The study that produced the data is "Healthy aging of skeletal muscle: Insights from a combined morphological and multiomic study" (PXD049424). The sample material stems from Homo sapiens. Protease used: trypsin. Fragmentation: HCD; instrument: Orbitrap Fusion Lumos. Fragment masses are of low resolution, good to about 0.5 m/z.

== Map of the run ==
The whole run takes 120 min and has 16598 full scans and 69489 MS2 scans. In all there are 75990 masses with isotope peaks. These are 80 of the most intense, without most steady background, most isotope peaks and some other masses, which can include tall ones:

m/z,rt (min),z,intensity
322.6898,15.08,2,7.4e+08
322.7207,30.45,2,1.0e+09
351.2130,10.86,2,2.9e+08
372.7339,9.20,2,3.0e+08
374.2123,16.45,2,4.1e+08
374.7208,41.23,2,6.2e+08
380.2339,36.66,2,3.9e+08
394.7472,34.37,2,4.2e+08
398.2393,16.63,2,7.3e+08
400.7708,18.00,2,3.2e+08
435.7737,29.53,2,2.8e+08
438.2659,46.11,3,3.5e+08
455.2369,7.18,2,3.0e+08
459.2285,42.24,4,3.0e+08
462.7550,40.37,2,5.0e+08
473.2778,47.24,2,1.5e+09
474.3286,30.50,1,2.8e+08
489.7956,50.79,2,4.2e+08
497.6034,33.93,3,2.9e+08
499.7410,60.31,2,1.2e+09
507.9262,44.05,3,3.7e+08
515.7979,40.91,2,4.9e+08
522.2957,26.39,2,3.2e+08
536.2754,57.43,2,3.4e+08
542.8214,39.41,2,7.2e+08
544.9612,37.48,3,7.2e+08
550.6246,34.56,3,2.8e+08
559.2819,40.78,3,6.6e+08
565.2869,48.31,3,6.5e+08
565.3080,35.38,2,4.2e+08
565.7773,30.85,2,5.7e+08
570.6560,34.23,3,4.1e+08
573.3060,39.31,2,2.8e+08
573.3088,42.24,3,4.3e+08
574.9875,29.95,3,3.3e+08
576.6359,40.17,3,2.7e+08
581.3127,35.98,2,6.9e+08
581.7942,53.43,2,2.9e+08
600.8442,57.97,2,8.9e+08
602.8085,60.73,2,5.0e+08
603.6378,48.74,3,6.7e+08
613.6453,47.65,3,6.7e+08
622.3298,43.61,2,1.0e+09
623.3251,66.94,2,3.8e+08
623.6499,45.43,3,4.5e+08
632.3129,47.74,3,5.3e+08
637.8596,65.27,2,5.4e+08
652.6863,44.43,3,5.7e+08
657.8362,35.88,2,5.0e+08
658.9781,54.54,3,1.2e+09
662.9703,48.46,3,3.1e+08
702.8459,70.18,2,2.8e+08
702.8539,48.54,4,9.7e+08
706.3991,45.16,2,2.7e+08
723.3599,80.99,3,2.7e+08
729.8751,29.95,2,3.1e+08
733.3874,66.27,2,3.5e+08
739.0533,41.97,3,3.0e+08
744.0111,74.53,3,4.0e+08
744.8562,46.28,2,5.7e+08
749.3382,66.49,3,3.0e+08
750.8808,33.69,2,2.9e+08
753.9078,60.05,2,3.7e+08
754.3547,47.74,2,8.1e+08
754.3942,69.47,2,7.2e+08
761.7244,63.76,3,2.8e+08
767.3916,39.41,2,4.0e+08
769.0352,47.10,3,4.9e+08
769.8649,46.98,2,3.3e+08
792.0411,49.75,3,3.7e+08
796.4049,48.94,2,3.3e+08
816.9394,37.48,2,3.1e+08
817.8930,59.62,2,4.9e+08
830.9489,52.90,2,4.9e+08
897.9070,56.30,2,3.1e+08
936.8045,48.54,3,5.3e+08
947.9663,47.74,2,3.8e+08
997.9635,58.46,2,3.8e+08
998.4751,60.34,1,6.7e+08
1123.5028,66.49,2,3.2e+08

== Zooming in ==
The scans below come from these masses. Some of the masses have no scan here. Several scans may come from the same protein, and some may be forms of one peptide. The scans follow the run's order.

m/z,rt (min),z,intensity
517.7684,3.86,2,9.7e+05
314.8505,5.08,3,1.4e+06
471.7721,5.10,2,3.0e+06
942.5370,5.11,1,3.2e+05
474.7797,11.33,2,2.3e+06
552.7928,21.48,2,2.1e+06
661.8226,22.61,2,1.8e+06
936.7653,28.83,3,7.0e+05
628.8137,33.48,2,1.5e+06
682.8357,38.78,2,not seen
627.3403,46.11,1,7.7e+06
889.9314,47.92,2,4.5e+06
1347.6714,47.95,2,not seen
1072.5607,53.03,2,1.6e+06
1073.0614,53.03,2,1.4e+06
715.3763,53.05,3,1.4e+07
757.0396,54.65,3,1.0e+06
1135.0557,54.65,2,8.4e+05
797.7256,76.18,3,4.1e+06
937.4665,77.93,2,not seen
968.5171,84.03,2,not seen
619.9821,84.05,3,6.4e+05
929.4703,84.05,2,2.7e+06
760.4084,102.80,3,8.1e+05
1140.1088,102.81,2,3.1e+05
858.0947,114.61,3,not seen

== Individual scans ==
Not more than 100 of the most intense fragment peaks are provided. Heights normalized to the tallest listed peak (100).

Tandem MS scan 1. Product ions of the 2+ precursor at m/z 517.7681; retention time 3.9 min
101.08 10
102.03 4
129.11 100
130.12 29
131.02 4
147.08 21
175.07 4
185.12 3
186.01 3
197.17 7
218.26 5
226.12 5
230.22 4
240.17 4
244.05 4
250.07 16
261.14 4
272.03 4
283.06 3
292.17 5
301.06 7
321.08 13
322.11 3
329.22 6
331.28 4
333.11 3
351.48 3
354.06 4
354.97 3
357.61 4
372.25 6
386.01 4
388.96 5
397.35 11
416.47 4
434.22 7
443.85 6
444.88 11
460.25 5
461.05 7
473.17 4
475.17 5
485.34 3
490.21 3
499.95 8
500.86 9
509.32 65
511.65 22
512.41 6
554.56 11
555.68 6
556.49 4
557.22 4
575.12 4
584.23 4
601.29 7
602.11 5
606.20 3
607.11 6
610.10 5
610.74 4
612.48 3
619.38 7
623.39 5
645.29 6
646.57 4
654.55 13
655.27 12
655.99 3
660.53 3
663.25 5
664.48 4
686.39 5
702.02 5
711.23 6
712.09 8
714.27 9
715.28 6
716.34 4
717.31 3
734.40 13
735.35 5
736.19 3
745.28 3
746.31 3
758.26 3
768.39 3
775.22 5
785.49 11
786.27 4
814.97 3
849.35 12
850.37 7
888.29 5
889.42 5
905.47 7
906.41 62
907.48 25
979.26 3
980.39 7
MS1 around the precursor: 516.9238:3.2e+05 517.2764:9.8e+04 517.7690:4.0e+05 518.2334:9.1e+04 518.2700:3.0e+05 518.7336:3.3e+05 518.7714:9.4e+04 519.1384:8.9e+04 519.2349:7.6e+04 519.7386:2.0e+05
Peak labels:
- a1, 101.08
- y1-H2O, 129.11
- y1, 147.08
- y2, 250.07
- b3-H2O, 283.06
- y3, 321.08
- b4-H2O, 354.06
- b4, 372.25
- y4, 434.22
- b9 2+ or y9-H2O 2+, 444.88
- b5, 473.17
- b6-NH3, 584.23
- b6, 601.29
- y6-H2O, 645.29
- y6, 663.25
- b7, 714.27
- y7, 734.40
- y7 isotope, 735.35
- b8-NH3, 768.39
- b8, 785.49
- y8, 849.35
- y8 isotope, 850.37
- y9, 906.41
- y9 isotope, 907.48
Hits:
- KGDATQLACK (high, 99%)

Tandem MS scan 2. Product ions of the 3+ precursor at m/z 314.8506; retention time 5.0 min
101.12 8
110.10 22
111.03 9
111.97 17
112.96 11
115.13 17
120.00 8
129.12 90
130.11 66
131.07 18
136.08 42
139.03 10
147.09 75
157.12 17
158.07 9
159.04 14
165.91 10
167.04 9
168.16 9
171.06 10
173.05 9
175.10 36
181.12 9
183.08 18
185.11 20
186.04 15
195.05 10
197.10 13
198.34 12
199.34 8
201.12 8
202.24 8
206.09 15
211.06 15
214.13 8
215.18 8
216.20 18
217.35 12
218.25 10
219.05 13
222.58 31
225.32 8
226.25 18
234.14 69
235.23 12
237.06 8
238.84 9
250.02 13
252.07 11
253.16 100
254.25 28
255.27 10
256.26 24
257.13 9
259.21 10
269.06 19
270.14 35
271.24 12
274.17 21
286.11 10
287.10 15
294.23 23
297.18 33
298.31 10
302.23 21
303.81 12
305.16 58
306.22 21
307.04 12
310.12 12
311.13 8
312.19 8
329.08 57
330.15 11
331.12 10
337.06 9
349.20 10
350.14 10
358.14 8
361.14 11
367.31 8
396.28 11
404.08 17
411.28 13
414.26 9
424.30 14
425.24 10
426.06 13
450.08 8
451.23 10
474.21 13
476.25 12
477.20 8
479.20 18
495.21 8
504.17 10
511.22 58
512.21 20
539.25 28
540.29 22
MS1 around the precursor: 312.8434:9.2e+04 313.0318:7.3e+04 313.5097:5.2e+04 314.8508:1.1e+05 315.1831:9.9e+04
Peak labels:
- y1-H2O, 129.12
- y1, 147.09
- b2, 173.05
- y2, 234.14
- y5 2+, 259.21
- b5 2+, 270.14
- y3, 305.16
- b3, 329.08
- y8 2+, 414.26
- b5, 539.25
Hits:
- DGRPLVASK (high, 99%)

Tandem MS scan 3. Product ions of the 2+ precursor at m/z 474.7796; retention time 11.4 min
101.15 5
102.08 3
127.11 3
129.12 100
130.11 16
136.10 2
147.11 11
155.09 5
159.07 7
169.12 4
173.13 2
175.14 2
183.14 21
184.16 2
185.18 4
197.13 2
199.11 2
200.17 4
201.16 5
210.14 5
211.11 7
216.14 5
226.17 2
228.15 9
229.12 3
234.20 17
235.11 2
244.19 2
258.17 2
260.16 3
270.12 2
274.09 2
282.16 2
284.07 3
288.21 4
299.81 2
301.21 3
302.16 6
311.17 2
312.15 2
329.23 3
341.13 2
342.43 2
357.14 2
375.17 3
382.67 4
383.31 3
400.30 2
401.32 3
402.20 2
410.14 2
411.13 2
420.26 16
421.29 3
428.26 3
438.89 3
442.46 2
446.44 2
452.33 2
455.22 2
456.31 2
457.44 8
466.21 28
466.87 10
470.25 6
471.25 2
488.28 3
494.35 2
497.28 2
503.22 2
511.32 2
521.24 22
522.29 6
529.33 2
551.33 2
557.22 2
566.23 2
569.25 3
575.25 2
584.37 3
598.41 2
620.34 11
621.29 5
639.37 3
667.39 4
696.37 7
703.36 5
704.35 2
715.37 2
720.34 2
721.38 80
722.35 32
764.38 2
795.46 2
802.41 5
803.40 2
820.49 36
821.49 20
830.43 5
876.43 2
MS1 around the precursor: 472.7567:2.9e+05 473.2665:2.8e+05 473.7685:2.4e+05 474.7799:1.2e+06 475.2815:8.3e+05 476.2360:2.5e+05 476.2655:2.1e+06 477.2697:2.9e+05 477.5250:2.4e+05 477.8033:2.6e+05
Peak labels:
- a1, 101.15
- y1-H2O, 129.12
- y1, 147.11
- imm W, 159.07
- a2, 200.17
- b2-H2O, 210.14
- b2-NH3, 211.11
- y2-H2O, 216.14
- b2, 228.15
- y2, 234.20
- a3, 301.21
- b3-NH3, 312.15
- b3, 329.23
- y3, 420.26
- y3 isotope, 421.29
- b4, 428.26
- y4, 521.24
- y4 isotope, 522.29
- b5, 529.33
- y5, 620.34
- y5 isotope, 621.29
- y6-H2O, 703.36
- b6, 715.37
- y6, 721.38
- y6 isotope, 722.35
- y7, 820.49
- y7 isotope, 821.49
Hits:
- KVTVTWSK (high, 99%)

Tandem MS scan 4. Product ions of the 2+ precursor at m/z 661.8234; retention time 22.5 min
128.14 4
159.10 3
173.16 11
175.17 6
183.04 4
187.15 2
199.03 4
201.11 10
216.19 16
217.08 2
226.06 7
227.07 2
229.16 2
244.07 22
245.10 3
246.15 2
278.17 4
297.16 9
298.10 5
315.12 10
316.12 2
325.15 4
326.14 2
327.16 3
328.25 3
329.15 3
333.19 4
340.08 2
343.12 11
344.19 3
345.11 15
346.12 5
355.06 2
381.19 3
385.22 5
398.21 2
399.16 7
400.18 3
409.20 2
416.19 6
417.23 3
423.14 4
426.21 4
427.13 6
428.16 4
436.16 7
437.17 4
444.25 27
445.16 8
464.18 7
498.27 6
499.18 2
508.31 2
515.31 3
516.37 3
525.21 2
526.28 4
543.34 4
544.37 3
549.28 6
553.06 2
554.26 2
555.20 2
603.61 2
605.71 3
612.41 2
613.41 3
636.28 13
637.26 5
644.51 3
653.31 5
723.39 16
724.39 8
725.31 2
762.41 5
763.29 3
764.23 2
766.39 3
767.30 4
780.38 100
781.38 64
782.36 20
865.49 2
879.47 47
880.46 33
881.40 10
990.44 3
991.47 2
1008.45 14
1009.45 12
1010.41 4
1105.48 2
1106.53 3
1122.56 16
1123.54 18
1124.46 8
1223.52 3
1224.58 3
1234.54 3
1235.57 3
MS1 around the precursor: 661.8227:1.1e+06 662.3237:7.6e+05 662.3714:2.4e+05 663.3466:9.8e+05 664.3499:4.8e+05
Peak labels:
- a2, 173.16
- y1, 175.17
- b2-H2O, 183.04
- b2, 201.11
- y2-NH3, 229.16
- y2, 246.15
- b3-H2O, 297.16
- b3, 315.12
- y3, 333.19
- a4, 416.19
- b4-H2O, 426.21
- b4-NH3, 427.13
- y4, 436.16
- b4, 444.25
- b4 isotope, 445.16
- a5, 515.31
- b5-H2O, 525.21
- b5-NH3, 526.28
- b5, 543.34
- y5, 549.28
- y6, 636.28
- y6 isotope, 637.26
- y7, 723.39
- y7 isotope, 724.39
- y8-H2O, 762.41
- y8, 780.38
- y8 isotope, 781.38
- y9, 879.47
- y9 isotope, 880.46
- y10, 1008.45
- y11-NH3, 1105.48
- y11, 1122.56
- y12, 1223.52
Hits:
- VTNEVGSSICSAR (high, 99%)

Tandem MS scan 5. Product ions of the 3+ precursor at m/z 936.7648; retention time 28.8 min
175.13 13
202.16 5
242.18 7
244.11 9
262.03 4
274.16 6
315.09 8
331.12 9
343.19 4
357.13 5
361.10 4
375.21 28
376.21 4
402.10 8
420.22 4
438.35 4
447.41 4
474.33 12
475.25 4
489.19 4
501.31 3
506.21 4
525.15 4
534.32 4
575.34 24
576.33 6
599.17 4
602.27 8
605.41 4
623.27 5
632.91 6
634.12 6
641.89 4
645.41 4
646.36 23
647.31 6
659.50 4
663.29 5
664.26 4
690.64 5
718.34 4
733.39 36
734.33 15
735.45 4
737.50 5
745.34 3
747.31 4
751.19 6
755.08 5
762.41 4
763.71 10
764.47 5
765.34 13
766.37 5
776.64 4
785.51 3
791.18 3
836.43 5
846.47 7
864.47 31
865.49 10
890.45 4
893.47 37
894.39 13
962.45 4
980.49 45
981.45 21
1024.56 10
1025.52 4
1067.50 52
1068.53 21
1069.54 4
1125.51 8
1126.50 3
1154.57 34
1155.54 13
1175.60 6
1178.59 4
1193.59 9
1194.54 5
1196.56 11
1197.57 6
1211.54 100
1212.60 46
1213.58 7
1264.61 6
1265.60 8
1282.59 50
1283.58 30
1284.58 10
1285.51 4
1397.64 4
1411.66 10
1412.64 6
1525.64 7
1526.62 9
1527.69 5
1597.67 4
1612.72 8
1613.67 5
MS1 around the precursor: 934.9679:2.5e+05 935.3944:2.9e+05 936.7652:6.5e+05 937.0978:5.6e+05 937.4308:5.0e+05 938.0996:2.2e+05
Peak labels:
- y1, 175.13
- b2, 242.18
- y2, 274.16
- y3, 375.21
- y3 isotope, 376.21
- y4, 474.33
- y4 isotope, 475.25
- b5, 501.31
- y10 2+, 534.32
- y5, 575.34
- y5 isotope, 576.33
- b6, 602.27
- y13 2+, 641.89
- y6, 646.36
- y6 isotope, 647.31
- y7, 733.39
- y7 isotope, 734.33
- b14 2+ or y15 2+, 763.71
- b7, 765.34
- b7 isotope, 766.37
- a8, 836.43
- b8-H2O, 846.47
- b8, 864.47
- b8 isotope, 865.49
- y8, 893.47
- y8 isotope, 894.39
- y9-H2O, 962.45
- y9, 980.49
- y9 isotope, 981.45
- b9, 1024.56
- b9 isotope, 1025.52
- y10, 1067.50
- y10 isotope, 1068.53
- b10, 1125.51
- b10 isotope, 1126.50
- y11, 1154.57
- y11 isotope, 1155.54
- b11-H2O, 1178.59
- y12-H2O, 1193.59
- b11, 1196.56
- b11 isotope, 1197.57
- y12, 1211.54
- y12 isotope, 1212.60
- y13-H2O, 1264.61
- b12-H2O or y13-NH3, 1265.60
- y13, 1282.59
- b13, 1397.64
- y14, 1411.66
- y14 isotope, 1412.64
- y15, 1525.64
- b14, 1526.62
- b14 isotope, 1527.69
- b15, 1597.67
- y16, 1612.72
- y16 isotope, 1613.67
Hits:
- LKDSGTYVC[Carbamidomethyl]TASNEAGSSSC[Carbamidomethyl]SATVTVR (high, 99%)

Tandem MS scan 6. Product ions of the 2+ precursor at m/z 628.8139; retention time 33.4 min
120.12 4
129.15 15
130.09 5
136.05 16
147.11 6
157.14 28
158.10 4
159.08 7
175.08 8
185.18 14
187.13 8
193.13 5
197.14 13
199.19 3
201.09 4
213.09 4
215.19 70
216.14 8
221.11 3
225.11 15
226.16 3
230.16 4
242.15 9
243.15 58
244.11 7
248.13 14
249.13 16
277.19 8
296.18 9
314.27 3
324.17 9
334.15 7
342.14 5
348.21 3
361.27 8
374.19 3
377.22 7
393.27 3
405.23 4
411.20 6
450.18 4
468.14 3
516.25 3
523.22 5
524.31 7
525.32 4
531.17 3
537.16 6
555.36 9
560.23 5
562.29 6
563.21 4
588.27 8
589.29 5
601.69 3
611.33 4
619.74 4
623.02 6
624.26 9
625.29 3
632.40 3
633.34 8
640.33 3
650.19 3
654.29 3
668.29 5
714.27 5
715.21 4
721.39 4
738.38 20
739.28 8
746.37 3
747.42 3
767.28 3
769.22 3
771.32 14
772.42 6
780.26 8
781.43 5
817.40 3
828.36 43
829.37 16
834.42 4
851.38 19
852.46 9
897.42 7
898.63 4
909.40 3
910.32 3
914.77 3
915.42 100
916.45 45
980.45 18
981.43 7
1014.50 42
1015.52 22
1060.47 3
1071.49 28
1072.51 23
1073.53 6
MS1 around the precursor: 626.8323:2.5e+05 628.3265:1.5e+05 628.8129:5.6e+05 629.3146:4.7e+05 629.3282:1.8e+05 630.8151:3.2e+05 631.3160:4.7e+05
Peak labels:
- y1-H2O, 129.15
- imm Y, 136.05
- y1, 147.11
- a2, 215.19
- b2-H2O, 225.11
- y2-H2O, 230.16
- b2, 243.15
- y2, 248.13
- a3, 314.27
- b3-H2O, 324.17
- b3, 342.14
- y3, 361.27
- b4-H2O, 411.20
- b5-H2O, 468.14
- y4, 524.31
- y11-H2O 2+, 555.36
- y6, 714.27
- y7, 771.32
- y7 isotope, 772.42
- y8, 828.36
- y8 isotope, 829.37
- y9-H2O, 897.42
- y9, 915.42
- y9 isotope, 916.45
- y10, 1014.50
- y10 isotope, 1015.52
Hits:
- ELVSGGSCYITK (high, 99%)

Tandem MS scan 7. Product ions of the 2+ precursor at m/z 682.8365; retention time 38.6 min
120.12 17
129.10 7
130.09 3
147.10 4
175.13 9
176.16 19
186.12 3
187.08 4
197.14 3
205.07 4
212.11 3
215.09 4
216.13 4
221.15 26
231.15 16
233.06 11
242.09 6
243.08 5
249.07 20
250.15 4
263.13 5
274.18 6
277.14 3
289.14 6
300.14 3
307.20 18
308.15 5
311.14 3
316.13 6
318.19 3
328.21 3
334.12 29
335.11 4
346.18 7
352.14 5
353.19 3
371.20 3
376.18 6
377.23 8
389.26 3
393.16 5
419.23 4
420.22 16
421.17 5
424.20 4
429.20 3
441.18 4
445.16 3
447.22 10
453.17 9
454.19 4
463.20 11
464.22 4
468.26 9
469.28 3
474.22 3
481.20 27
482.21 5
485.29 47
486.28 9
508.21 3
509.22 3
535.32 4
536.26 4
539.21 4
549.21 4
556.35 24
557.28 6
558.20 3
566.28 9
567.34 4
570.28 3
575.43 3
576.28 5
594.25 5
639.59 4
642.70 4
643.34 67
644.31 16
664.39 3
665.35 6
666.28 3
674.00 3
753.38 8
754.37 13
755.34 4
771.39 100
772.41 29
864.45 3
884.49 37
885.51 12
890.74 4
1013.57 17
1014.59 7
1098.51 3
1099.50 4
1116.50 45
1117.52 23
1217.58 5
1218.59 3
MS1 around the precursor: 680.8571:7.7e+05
Peak labels:
- y1, 175.13
- a2, 221.15
- b2-H2O, 231.15
- b2, 249.07
- y2, 274.18
- b3-H2O, 334.12
- b3, 352.14
- y3-NH3, 371.20
- y7-H2O 2+, 377.23
- a4, 453.17
- b4-H2O, 463.20
- b4-H2O isotope, 464.22
- y4-NH3, 468.26
- y4-NH3 isotope, 469.28
- b4, 481.20
- b4 isotope, 482.21
- y4, 485.29
- y4 isotope, 486.28
- y5, 556.35
- y5 isotope, 557.28
- a5, 566.28
- b5-H2O, 576.28
- b5, 594.25
- y6, 643.34
- y6 isotope, 644.31
- y7-H2O, 753.38
- y7-NH3, 754.37
- y7-NH3 isotope, 755.34
- y7, 771.39
- y7 isotope, 772.41
- y8, 884.49
- y8 isotope, 885.51
- y9, 1013.57
- y9 isotope, 1014.59
- y10-H2O, 1098.51
- y10-NH3, 1099.50
- y10, 1116.50
- y10 isotope, 1117.52
- y11, 1217.58
- y11 isotope, 1218.59
Hits:
- FTCEIQSAPNVR (high, 99%)

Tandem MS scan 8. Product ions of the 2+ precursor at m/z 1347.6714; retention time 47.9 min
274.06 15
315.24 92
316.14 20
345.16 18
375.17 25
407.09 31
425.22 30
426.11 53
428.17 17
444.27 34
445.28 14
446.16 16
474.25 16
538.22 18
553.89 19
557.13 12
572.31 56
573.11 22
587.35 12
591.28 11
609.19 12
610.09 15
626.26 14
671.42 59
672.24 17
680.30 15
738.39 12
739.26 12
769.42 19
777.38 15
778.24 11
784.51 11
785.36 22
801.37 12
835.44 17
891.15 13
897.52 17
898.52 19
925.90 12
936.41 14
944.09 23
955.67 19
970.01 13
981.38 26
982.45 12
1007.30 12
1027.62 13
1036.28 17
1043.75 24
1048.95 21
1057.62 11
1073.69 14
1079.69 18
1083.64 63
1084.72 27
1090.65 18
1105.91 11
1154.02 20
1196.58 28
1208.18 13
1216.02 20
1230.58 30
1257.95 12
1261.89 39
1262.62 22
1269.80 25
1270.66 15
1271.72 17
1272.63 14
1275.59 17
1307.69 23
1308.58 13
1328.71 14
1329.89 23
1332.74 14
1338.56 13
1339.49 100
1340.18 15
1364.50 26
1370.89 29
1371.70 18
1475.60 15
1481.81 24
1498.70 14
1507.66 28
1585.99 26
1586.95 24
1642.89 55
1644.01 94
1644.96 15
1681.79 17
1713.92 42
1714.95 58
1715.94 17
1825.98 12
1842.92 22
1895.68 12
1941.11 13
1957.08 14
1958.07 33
Peak labels:
- y3, 315.24
- b3-H2O, 407.09
- b3, 425.22
- y4, 444.27
- y4 isotope, 445.28
- b4, 538.22
- y5, 572.31
- b5-H2O, 591.28
- b5, 609.19
- y6, 671.42
- y6 isotope, 672.24
- b6, 738.39
- y7, 784.51
- b7-NH3, 835.44
- y8, 897.52
- b8, 981.38
- b8 isotope, 982.45
- y20 2+, 1043.75
- y10, 1083.64
- y10 isotope, 1084.72
- b11, 1196.58
- y12, 1269.80
- y12 isotope, 1270.66
- p-H2O 2+, 1338.56
- p-NH3 2+, 1339.49
- y13, 1370.89
- y13 isotope, 1371.70
- y14-NH3, 1481.81
- y15, 1585.99
- y15 isotope, 1586.95
- y16, 1642.89
- y17, 1713.92
- y18-NH3, 1825.98
- y18, 1842.92
- y19, 1957.08
Hits:
- YTC[Carbamidomethyl]LAENEAGSQTSVGELIVKEPAK (high, 99%)

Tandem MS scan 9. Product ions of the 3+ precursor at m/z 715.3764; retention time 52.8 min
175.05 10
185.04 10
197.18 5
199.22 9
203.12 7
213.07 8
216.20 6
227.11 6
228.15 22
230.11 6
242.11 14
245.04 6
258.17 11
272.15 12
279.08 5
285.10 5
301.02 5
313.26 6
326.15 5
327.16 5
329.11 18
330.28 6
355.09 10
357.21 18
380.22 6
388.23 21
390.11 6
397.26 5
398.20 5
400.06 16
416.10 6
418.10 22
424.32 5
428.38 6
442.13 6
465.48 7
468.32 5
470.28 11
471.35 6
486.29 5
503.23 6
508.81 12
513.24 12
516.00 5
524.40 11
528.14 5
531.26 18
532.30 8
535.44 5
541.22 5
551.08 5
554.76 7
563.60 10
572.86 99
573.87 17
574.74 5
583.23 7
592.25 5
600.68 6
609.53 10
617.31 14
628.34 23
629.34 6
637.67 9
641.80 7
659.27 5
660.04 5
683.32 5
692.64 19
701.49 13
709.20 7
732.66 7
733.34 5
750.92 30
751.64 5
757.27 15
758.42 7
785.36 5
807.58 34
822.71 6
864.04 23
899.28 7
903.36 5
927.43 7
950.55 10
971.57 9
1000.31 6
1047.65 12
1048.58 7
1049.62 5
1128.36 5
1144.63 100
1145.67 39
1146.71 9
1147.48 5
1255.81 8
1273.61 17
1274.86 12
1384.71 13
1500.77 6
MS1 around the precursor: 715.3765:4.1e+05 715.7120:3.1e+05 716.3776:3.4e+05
Peak labels:
- a2, 175.05
- b2-H2O, 185.04
- b2, 203.12
- y2-H2O, 216.20
- b3-H2O, 272.15
- b4-H2O, 329.11
- y4, 388.23
- a5, 390.11
- b5-H2O, 400.06
- b5, 418.10
- a6, 503.23
- b6-H2O, 513.24
- y10 2+, 524.40
- b6, 531.26
- b6 isotope, 532.30
- y11 2+, 572.86
- y6, 617.31
- y12-H2O 2+, 628.34
- y12 2+, 637.67
- y13 2+, 701.49
- y14 2+, 750.92
- y15 2+, 807.58
- y16 2+, 864.04
- b18 2+, 927.43
- y9, 950.55
- y19 2+, 971.57
- y10, 1047.65
- y10 isotope, 1048.58
- y11, 1144.63
- y11 isotope, 1145.67
- y12, 1273.61
- y13-NH3, 1384.71
- y14, 1500.77
Hits:
- DSSGALIVQEPPSFVTKPGSK (high, 99%)

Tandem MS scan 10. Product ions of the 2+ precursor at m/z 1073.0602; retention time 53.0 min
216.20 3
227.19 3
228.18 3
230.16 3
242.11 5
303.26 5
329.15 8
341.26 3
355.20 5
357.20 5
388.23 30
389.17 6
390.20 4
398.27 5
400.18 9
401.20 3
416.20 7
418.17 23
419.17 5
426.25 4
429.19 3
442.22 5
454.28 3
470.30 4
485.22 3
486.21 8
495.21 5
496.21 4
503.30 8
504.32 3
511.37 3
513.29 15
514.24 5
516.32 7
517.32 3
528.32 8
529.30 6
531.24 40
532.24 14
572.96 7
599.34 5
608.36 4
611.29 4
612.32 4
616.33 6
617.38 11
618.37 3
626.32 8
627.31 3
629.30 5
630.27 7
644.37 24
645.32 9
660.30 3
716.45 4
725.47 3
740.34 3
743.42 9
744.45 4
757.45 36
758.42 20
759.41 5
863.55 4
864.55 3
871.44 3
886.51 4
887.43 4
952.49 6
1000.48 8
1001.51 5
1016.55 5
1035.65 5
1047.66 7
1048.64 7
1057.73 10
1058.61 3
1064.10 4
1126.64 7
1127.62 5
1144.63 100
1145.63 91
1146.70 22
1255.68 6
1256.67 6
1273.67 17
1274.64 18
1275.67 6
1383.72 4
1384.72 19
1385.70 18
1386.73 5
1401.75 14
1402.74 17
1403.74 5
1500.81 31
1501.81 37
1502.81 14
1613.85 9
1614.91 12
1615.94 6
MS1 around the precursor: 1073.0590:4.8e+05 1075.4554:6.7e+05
Peak labels:
- y2-H2O, 216.20
- b4-H2O, 329.15
- y4, 388.23
- y4 isotope, 389.17
- b5-H2O, 400.18
- b5-H2O isotope, 401.20
- b5, 418.17
- b5 isotope, 419.17
- a6, 503.30
- b6-H2O, 513.29
- y5, 516.32
- y5 isotope, 517.32
- b6, 531.24
- b6 isotope, 532.24
- y11 2+, 572.96
- y6-H2O, 599.34
- a7, 616.33
- y6, 617.38
- y6 isotope, 618.37
- b7-H2O, 626.32
- b7, 644.37
- b7 isotope, 645.32
- y7, 716.45
- b8-H2O, 725.47
- b8, 743.42
- b8 isotope, 744.45
- y8, 863.55
- b9, 871.44
- b10, 1000.48
- b10 isotope, 1001.51
- y10, 1047.66
- y11-H2O, 1126.64
- y11, 1144.63
- y11 isotope, 1145.63
- y12-H2O, 1255.68
- y12, 1273.67
- y13-H2O, 1383.72
- y13-NH3, 1384.72
- y13-NH3 isotope, 1385.70
- y13, 1401.75
- y14, 1500.81
- y15, 1613.85
Hits:
- DSSGALIVQEPPSFVTKPGSK via the M+1 peak (low, 55%)
- DSSGALIVQ[Deamidated]EPPSFVTKPGSK (very low, 25%)
- other (very low, 20%)

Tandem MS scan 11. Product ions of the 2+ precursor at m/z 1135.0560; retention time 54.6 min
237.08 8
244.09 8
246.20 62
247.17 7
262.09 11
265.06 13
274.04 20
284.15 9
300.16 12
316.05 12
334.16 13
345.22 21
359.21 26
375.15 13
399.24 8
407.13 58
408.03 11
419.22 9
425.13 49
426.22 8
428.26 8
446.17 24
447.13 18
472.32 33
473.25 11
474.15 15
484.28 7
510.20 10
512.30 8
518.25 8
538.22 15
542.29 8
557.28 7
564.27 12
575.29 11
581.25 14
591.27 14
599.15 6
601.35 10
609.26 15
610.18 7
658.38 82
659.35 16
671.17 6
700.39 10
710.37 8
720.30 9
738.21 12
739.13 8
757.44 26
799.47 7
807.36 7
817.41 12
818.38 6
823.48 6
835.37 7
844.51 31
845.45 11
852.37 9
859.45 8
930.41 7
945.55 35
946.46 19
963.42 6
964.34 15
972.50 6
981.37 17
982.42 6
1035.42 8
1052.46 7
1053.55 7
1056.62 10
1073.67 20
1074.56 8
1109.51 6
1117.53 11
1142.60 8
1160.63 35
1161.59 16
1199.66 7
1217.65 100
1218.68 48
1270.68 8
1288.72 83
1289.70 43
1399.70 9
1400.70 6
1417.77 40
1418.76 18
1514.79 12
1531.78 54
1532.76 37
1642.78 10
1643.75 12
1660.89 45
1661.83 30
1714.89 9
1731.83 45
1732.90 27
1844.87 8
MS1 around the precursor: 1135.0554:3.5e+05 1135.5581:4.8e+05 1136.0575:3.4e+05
Compared with scan 8, this peptide measures about 425.23 Da lighter. The peaks in common include scan 8's b3, b4, b5, b6 and b8. Shifted by that mass: that scan's y6 to 246.20 (y2 here), y7 to 359.21 (y3 here), y8 to 472.32 (y4 here), y10 to 658.38 (y6 here), y12 to 844.51 (y8 here).
Peak labels:
- a2, 237.08
- y2, 246.20
- b2, 265.06
- y3, 359.21
- b3-H2O, 407.13
- b3-H2O isotope, 408.03
- b3, 425.13
- b3 isotope, 426.22
- y4, 472.32
- y4 isotope, 473.25
- a4, 510.20
- b4, 538.22
- a5, 581.25
- b5-H2O, 591.27
- y5, 601.35
- b5, 609.26
- b5 isotope, 610.18
- y6, 658.38
- y6 isotope, 659.35
- y14-H2O 2+, 700.39
- a6, 710.37
- b6-H2O, 720.30
- b6, 738.21
- y7, 757.44
- b7-NH3, 835.37
- y8, 844.51
- y8 isotope, 845.45
- b7, 852.37
- y9, 945.55
- y9 isotope, 946.46
- b8-H2O, 963.42
- b8-NH3, 964.34
- b8, 981.37
- b8 isotope, 982.42
- b9-NH3, 1035.42
- b9, 1052.46
- y20 2+, 1053.55
- y10-NH3, 1056.62
- y10, 1073.67
- y10 isotope, 1074.56
- b10, 1109.51
- y11-H2O, 1142.60
- y11, 1160.63
- y11 isotope, 1161.59
- y12-H2O, 1199.66
- y12, 1217.65
- y12 isotope, 1218.68
- y13-H2O, 1270.68
- y13, 1288.72
- y13 isotope, 1289.70
- y14-H2O, 1399.70
- y14, 1417.77
- y14 isotope, 1418.76
- y15-NH3, 1514.79
- y15, 1531.78
- y15 isotope, 1532.76
- y16-H2O, 1642.78
- y16-NH3, 1643.75
- y16, 1660.89
- y16 isotope, 1661.83
- y17, 1731.83
- y17 isotope, 1732.90
- y18, 1844.87
Hits:
- YTC[Carbamidomethyl]LAENEAGSQTSVGELIVK (high, 99%)

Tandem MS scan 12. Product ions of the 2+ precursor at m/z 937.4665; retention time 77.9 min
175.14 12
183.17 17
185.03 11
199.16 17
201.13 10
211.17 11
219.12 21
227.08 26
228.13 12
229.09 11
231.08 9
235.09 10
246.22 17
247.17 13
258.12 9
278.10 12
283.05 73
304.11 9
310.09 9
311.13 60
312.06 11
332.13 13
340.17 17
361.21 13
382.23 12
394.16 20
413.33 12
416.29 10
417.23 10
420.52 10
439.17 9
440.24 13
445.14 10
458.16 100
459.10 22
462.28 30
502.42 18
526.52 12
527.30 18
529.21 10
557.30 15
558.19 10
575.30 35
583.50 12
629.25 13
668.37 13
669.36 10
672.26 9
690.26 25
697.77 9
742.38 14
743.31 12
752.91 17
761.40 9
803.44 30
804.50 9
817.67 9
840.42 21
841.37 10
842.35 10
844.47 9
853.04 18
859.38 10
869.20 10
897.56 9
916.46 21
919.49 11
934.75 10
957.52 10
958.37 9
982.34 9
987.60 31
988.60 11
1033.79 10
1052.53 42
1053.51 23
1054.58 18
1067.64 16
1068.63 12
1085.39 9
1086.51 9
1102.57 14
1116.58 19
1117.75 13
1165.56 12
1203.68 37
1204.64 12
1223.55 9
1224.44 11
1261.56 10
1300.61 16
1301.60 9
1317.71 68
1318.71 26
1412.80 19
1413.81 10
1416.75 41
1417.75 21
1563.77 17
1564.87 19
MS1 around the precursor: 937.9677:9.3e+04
Peak labels:
- y2, 246.22
- a2, 283.05
- b2, 311.13
- y3, 361.21
- b3-H2O, 440.24
- b3, 458.16
- b3 isotope, 459.10
- y4, 462.28
- a4, 529.21
- b4 or y5-H2O, 557.30
- y5, 575.30
- y6, 690.26
- y7, 803.44
- y7 isotope, 804.50
- a7, 859.38
- y8, 916.46
- y9, 987.60
- y9 isotope, 988.60
- y10, 1116.58
- y10 isotope, 1117.75
- y11, 1203.68
- y11 isotope, 1204.64
- y12-NH3, 1300.61
- y12-NH3 isotope, 1301.60
- y12, 1317.71
- y12 isotope, 1318.71
- b12, 1412.80
- b12 isotope, 1413.81
- y13, 1416.75
- y13 isotope, 1417.75
- y14, 1563.77
- y14 isotope, 1564.87
Hits:
- M[Oxidation]YFVNSEAILDITDVK (high, 99%)

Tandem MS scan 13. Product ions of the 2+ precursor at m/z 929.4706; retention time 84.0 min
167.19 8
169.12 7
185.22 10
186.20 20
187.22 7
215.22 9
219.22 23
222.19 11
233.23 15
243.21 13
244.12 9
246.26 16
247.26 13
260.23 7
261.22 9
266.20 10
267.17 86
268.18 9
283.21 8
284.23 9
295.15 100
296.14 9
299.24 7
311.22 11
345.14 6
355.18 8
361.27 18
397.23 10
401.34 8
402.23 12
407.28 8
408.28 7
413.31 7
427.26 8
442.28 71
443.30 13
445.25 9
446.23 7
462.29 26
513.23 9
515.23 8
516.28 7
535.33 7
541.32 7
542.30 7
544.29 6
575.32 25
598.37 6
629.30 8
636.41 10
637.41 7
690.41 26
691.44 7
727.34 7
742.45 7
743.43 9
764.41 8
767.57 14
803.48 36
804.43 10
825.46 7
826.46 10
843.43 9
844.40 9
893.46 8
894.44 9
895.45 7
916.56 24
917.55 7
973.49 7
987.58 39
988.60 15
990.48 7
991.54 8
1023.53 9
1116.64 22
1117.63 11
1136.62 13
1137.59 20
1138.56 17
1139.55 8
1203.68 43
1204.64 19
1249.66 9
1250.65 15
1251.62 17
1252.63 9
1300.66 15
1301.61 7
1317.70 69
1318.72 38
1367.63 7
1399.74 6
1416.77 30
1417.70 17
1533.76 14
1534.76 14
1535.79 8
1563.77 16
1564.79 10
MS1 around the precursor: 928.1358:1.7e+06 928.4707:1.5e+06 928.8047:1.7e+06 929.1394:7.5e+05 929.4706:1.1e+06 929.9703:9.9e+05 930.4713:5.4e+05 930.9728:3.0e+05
Against scan 12, this peptide measures about 15.99 Da lighter. Recurring here: that scan's y7, y8, y9, y10, y11, y12, y13 and y14. Shifted by that mass: that scan's b2 to 295.15, b3 to 442.28.
Peak labels:
- y2, 246.26
- a2, 267.17
- b2, 295.15
- y3, 361.27
- b3, 442.28
- b3 isotope, 443.30
- y4-NH3, 445.25
- y4, 462.29
- a4, 513.23
- b4, 541.32
- y5, 575.32
- y6, 690.41
- y6 isotope, 691.44
- b6, 742.45
- y7, 803.48
- y7 isotope, 804.43
- a7, 843.43
- y8, 916.56
- y8 isotope, 917.55
- y9, 987.58
- y9 isotope, 988.60
- y10, 1116.64
- y10 isotope, 1117.63
- y11, 1203.68
- y11 isotope, 1204.64
- y12-NH3, 1300.66
- y12-NH3 isotope, 1301.61
- y12, 1317.70
- y12 isotope, 1318.72
- y13-NH3, 1399.74
- y13, 1416.77
- y13 isotope, 1417.70
- y14, 1563.77
- y14 isotope, 1564.79
Hits:
- MYFVNSEAILDITDVK (high, 99%)

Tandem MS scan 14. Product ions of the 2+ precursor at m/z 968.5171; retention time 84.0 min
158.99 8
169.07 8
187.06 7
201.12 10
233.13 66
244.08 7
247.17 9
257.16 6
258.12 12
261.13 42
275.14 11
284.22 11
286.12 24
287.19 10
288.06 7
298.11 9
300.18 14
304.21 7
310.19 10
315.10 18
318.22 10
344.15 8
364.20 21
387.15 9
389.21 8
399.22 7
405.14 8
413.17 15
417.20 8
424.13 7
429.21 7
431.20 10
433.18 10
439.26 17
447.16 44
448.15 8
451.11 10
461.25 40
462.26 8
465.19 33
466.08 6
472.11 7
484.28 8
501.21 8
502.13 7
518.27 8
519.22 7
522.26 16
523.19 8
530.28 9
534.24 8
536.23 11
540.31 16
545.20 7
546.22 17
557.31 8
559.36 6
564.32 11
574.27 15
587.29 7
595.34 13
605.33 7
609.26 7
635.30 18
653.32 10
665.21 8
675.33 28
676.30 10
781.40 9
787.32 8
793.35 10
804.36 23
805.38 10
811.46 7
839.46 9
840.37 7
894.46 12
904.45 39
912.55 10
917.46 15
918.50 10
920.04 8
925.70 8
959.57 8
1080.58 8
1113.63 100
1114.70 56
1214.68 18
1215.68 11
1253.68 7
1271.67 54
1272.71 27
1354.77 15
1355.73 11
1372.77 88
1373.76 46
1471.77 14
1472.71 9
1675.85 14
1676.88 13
Peak labels:
- imm W, 158.99
- a2, 233.13
- b2-NH3, 244.08
- y2-H2O, 257.16
- y2-NH3, 258.12
- b2, 261.13
- y2, 275.14
- b3, 364.20
- b4-H2O, 447.16
- y3, 461.25
- y3 isotope, 462.26
- b4, 465.19
- b4 isotope, 466.08
- a5, 536.23
- b5-H2O, 546.22
- b5, 564.32
- y4, 574.27
- b6, 665.21
- y5, 675.33
- y5 isotope, 676.30
- y6-NH3 or y14 2+, 787.32
- y6, 804.36
- y7, 917.46
- y7 isotope, 918.50
- p-H2O 2+, 959.57
- y9, 1113.63
- y9 isotope, 1114.70
- y10, 1214.68
- y10 isotope, 1215.68
- y11-H2O, 1253.68
- y11, 1271.67
- y11 isotope, 1272.71
- y12, 1372.77
- y12 isotope, 1373.76
- y13, 1471.77
- y13 isotope, 1472.71
- y15, 1675.85
- y15 isotope, 1676.88
Hits:
- FICTVTGTPVIETIWQK (high, 99%)

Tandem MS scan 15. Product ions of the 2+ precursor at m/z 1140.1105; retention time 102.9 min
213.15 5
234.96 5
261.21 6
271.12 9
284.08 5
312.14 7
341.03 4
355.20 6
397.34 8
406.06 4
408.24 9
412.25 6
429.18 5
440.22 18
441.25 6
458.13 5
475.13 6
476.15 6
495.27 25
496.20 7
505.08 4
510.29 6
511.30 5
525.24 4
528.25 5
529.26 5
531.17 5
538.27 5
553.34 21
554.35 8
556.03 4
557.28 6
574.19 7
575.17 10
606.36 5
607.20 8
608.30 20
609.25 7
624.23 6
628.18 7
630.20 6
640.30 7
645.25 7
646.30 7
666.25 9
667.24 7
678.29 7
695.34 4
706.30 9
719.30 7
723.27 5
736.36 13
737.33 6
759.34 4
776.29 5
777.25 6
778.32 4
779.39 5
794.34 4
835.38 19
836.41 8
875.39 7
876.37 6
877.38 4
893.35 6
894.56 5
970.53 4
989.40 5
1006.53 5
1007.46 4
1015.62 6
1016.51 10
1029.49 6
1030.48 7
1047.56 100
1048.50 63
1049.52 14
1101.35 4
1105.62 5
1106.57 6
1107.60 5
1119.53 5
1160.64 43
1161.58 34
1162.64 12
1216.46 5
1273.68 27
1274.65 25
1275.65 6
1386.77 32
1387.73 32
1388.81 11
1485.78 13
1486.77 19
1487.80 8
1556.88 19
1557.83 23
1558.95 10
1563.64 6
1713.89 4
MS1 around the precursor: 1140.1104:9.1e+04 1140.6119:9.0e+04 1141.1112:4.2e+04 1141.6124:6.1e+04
Peak labels:
- y3, 261.21
- y4, 408.24
- y5, 495.27
- y5 isotope, 496.20
- b6-NH3, 607.20
- y6, 608.30
- y6 isotope, 609.25
- b6, 624.23
- a7, 695.34
- b7-NH3, 706.30
- y7-NH3, 719.30
- b7, 723.27
- y7, 736.36
- y7 isotope, 737.33
- b8-H2O, 776.29
- b8-NH3, 777.25
- b8, 794.34
- y8, 835.38
- y8 isotope, 836.41
- b9-H2O, 875.39
- b9, 893.35
- b10-NH3, 989.40
- b10, 1006.53
- y10-H2O, 1029.49
- y10-NH3, 1030.48
- y10, 1047.56
- y10 isotope, 1048.50
- b11, 1119.53
- y11, 1160.64
- y11 isotope, 1161.58
- y12, 1273.68
- y12 isotope, 1274.65
- y13, 1386.77
- y13 isotope, 1387.73
- y14, 1485.78
- y15, 1556.88
- y15 isotope, 1557.83
Hits:
- MSFSNGVAVLIIPDVQISFGGK (high, 99%)

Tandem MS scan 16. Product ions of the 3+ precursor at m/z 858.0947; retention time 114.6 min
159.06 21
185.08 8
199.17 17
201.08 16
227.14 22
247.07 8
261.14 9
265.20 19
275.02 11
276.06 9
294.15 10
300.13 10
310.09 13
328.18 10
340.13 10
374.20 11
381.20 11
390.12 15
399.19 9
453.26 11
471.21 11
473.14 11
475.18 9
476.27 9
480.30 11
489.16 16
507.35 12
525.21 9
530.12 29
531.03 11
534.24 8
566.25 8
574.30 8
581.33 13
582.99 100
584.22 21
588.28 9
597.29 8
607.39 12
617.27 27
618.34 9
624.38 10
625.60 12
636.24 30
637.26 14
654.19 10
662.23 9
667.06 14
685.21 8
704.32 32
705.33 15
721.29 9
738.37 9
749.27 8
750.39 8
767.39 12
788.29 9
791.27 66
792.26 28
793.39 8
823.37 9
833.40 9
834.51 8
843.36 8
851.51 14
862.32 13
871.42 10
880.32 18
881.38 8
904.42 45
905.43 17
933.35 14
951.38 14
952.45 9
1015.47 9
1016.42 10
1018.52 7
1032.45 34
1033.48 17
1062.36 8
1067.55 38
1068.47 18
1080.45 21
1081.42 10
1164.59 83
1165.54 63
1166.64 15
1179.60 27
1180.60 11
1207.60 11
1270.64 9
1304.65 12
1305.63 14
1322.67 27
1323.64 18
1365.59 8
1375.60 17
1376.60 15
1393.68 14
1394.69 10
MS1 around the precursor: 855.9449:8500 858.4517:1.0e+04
Peak labels:
- imm W, 159.06
- a2, 265.20
- y2, 294.15
- b3-H2O, 390.12
- y3, 480.30
- b4-H2O, 489.16
- y8 2+, 534.24
- y4, 581.33
- y9 2+, 582.99
- b5-H2O, 636.24
- b5-H2O isotope, 637.26
- b5, 654.19
- b6-H2O, 749.27
- b6, 767.39
- y6, 823.37
- b7, 880.32
- b7 isotope, 881.38
- b8, 951.38
- b9-H2O, 1062.36
- y8, 1067.55
- y8 isotope, 1068.47
- b9, 1080.45
- b9 isotope, 1081.42
- y9, 1164.59
- y9 isotope, 1165.54
- b10, 1179.60
- b10 isotope, 1180.60
- y11, 1322.67
- y11 isotope, 1323.64
- y12, 1393.68
- y12 isotope, 1394.69
Hits:
- EYDVM[Oxidation]LLAEVAGTPPFEITWFK (high, 99%)

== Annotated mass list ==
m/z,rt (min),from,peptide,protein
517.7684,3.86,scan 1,KGDATQLACK,TTN
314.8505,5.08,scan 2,DGRPLVASK,TTN
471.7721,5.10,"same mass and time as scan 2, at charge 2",DGRPLVASK,TTN
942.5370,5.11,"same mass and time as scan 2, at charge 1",DGRPLVASK,TTN
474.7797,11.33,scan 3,KVTVTWSK,TTN
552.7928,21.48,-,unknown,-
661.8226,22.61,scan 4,VTNEVGSSICSAR,TTN
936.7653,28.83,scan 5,LKDSGTYVC[Carbamidomethyl]TASNEAGSSSC[Carbamidomethyl]SATVTVR,TTN
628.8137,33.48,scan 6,ELVSGGSCYITK,TTN
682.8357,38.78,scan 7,FTCEIQSAPNVR,TTN
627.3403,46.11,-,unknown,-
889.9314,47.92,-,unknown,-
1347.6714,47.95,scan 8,YTC[Carbamidomethyl]LAENEAGSQTSVGELIVKEPAK,TTN
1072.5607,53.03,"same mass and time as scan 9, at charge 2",DSSGALIVQEPPSFVTKPGSK,TTN
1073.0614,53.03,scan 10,DSSGALIVQEPPSFVTKPGSK via the M+1 peak (uncertain),TTN
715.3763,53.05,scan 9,DSSGALIVQEPPSFVTKPGSK,TTN
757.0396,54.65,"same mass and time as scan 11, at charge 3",YTC[Carbamidomethyl]LAENEAGSQTSVGELIVK,TTN
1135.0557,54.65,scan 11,YTC[Carbamidomethyl]LAENEAGSQTSVGELIVK,TTN
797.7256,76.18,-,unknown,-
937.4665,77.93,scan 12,M[Oxidation]YFVNSEAILDITDVK,TTN
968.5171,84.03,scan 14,FICTVTGTPVIETIWQK,TTN
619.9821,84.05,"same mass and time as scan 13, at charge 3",MYFVNSEAILDITDVK,TTN
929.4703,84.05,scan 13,MYFVNSEAILDITDVK,TTN
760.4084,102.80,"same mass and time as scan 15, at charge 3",MSFSNGVAVLIIPDVQISFGGK,TTN
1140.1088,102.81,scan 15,MSFSNGVAVLIIPDVQISFGGK,TTN
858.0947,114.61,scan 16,EYDVM[Oxidation]LLAEVAGTPPFEITWFK,TTN

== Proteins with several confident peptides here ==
- Scans 1, 2, 3, 4, 5, 6, 7, 8, 9, 10, 11, 12, 13, 14, 15 and 16: 14 peptides of Titin (TTN, Q8WZ42). These scans cover residues 4402-4413, 4497-4513, 4599-4606, 4635-4661, 4713-4728, 4899-4945, 4980-4988, 5122-5142, 5172-5183, 5240-5249, 5334-5355 and 5394-5406 of its 34350 residues.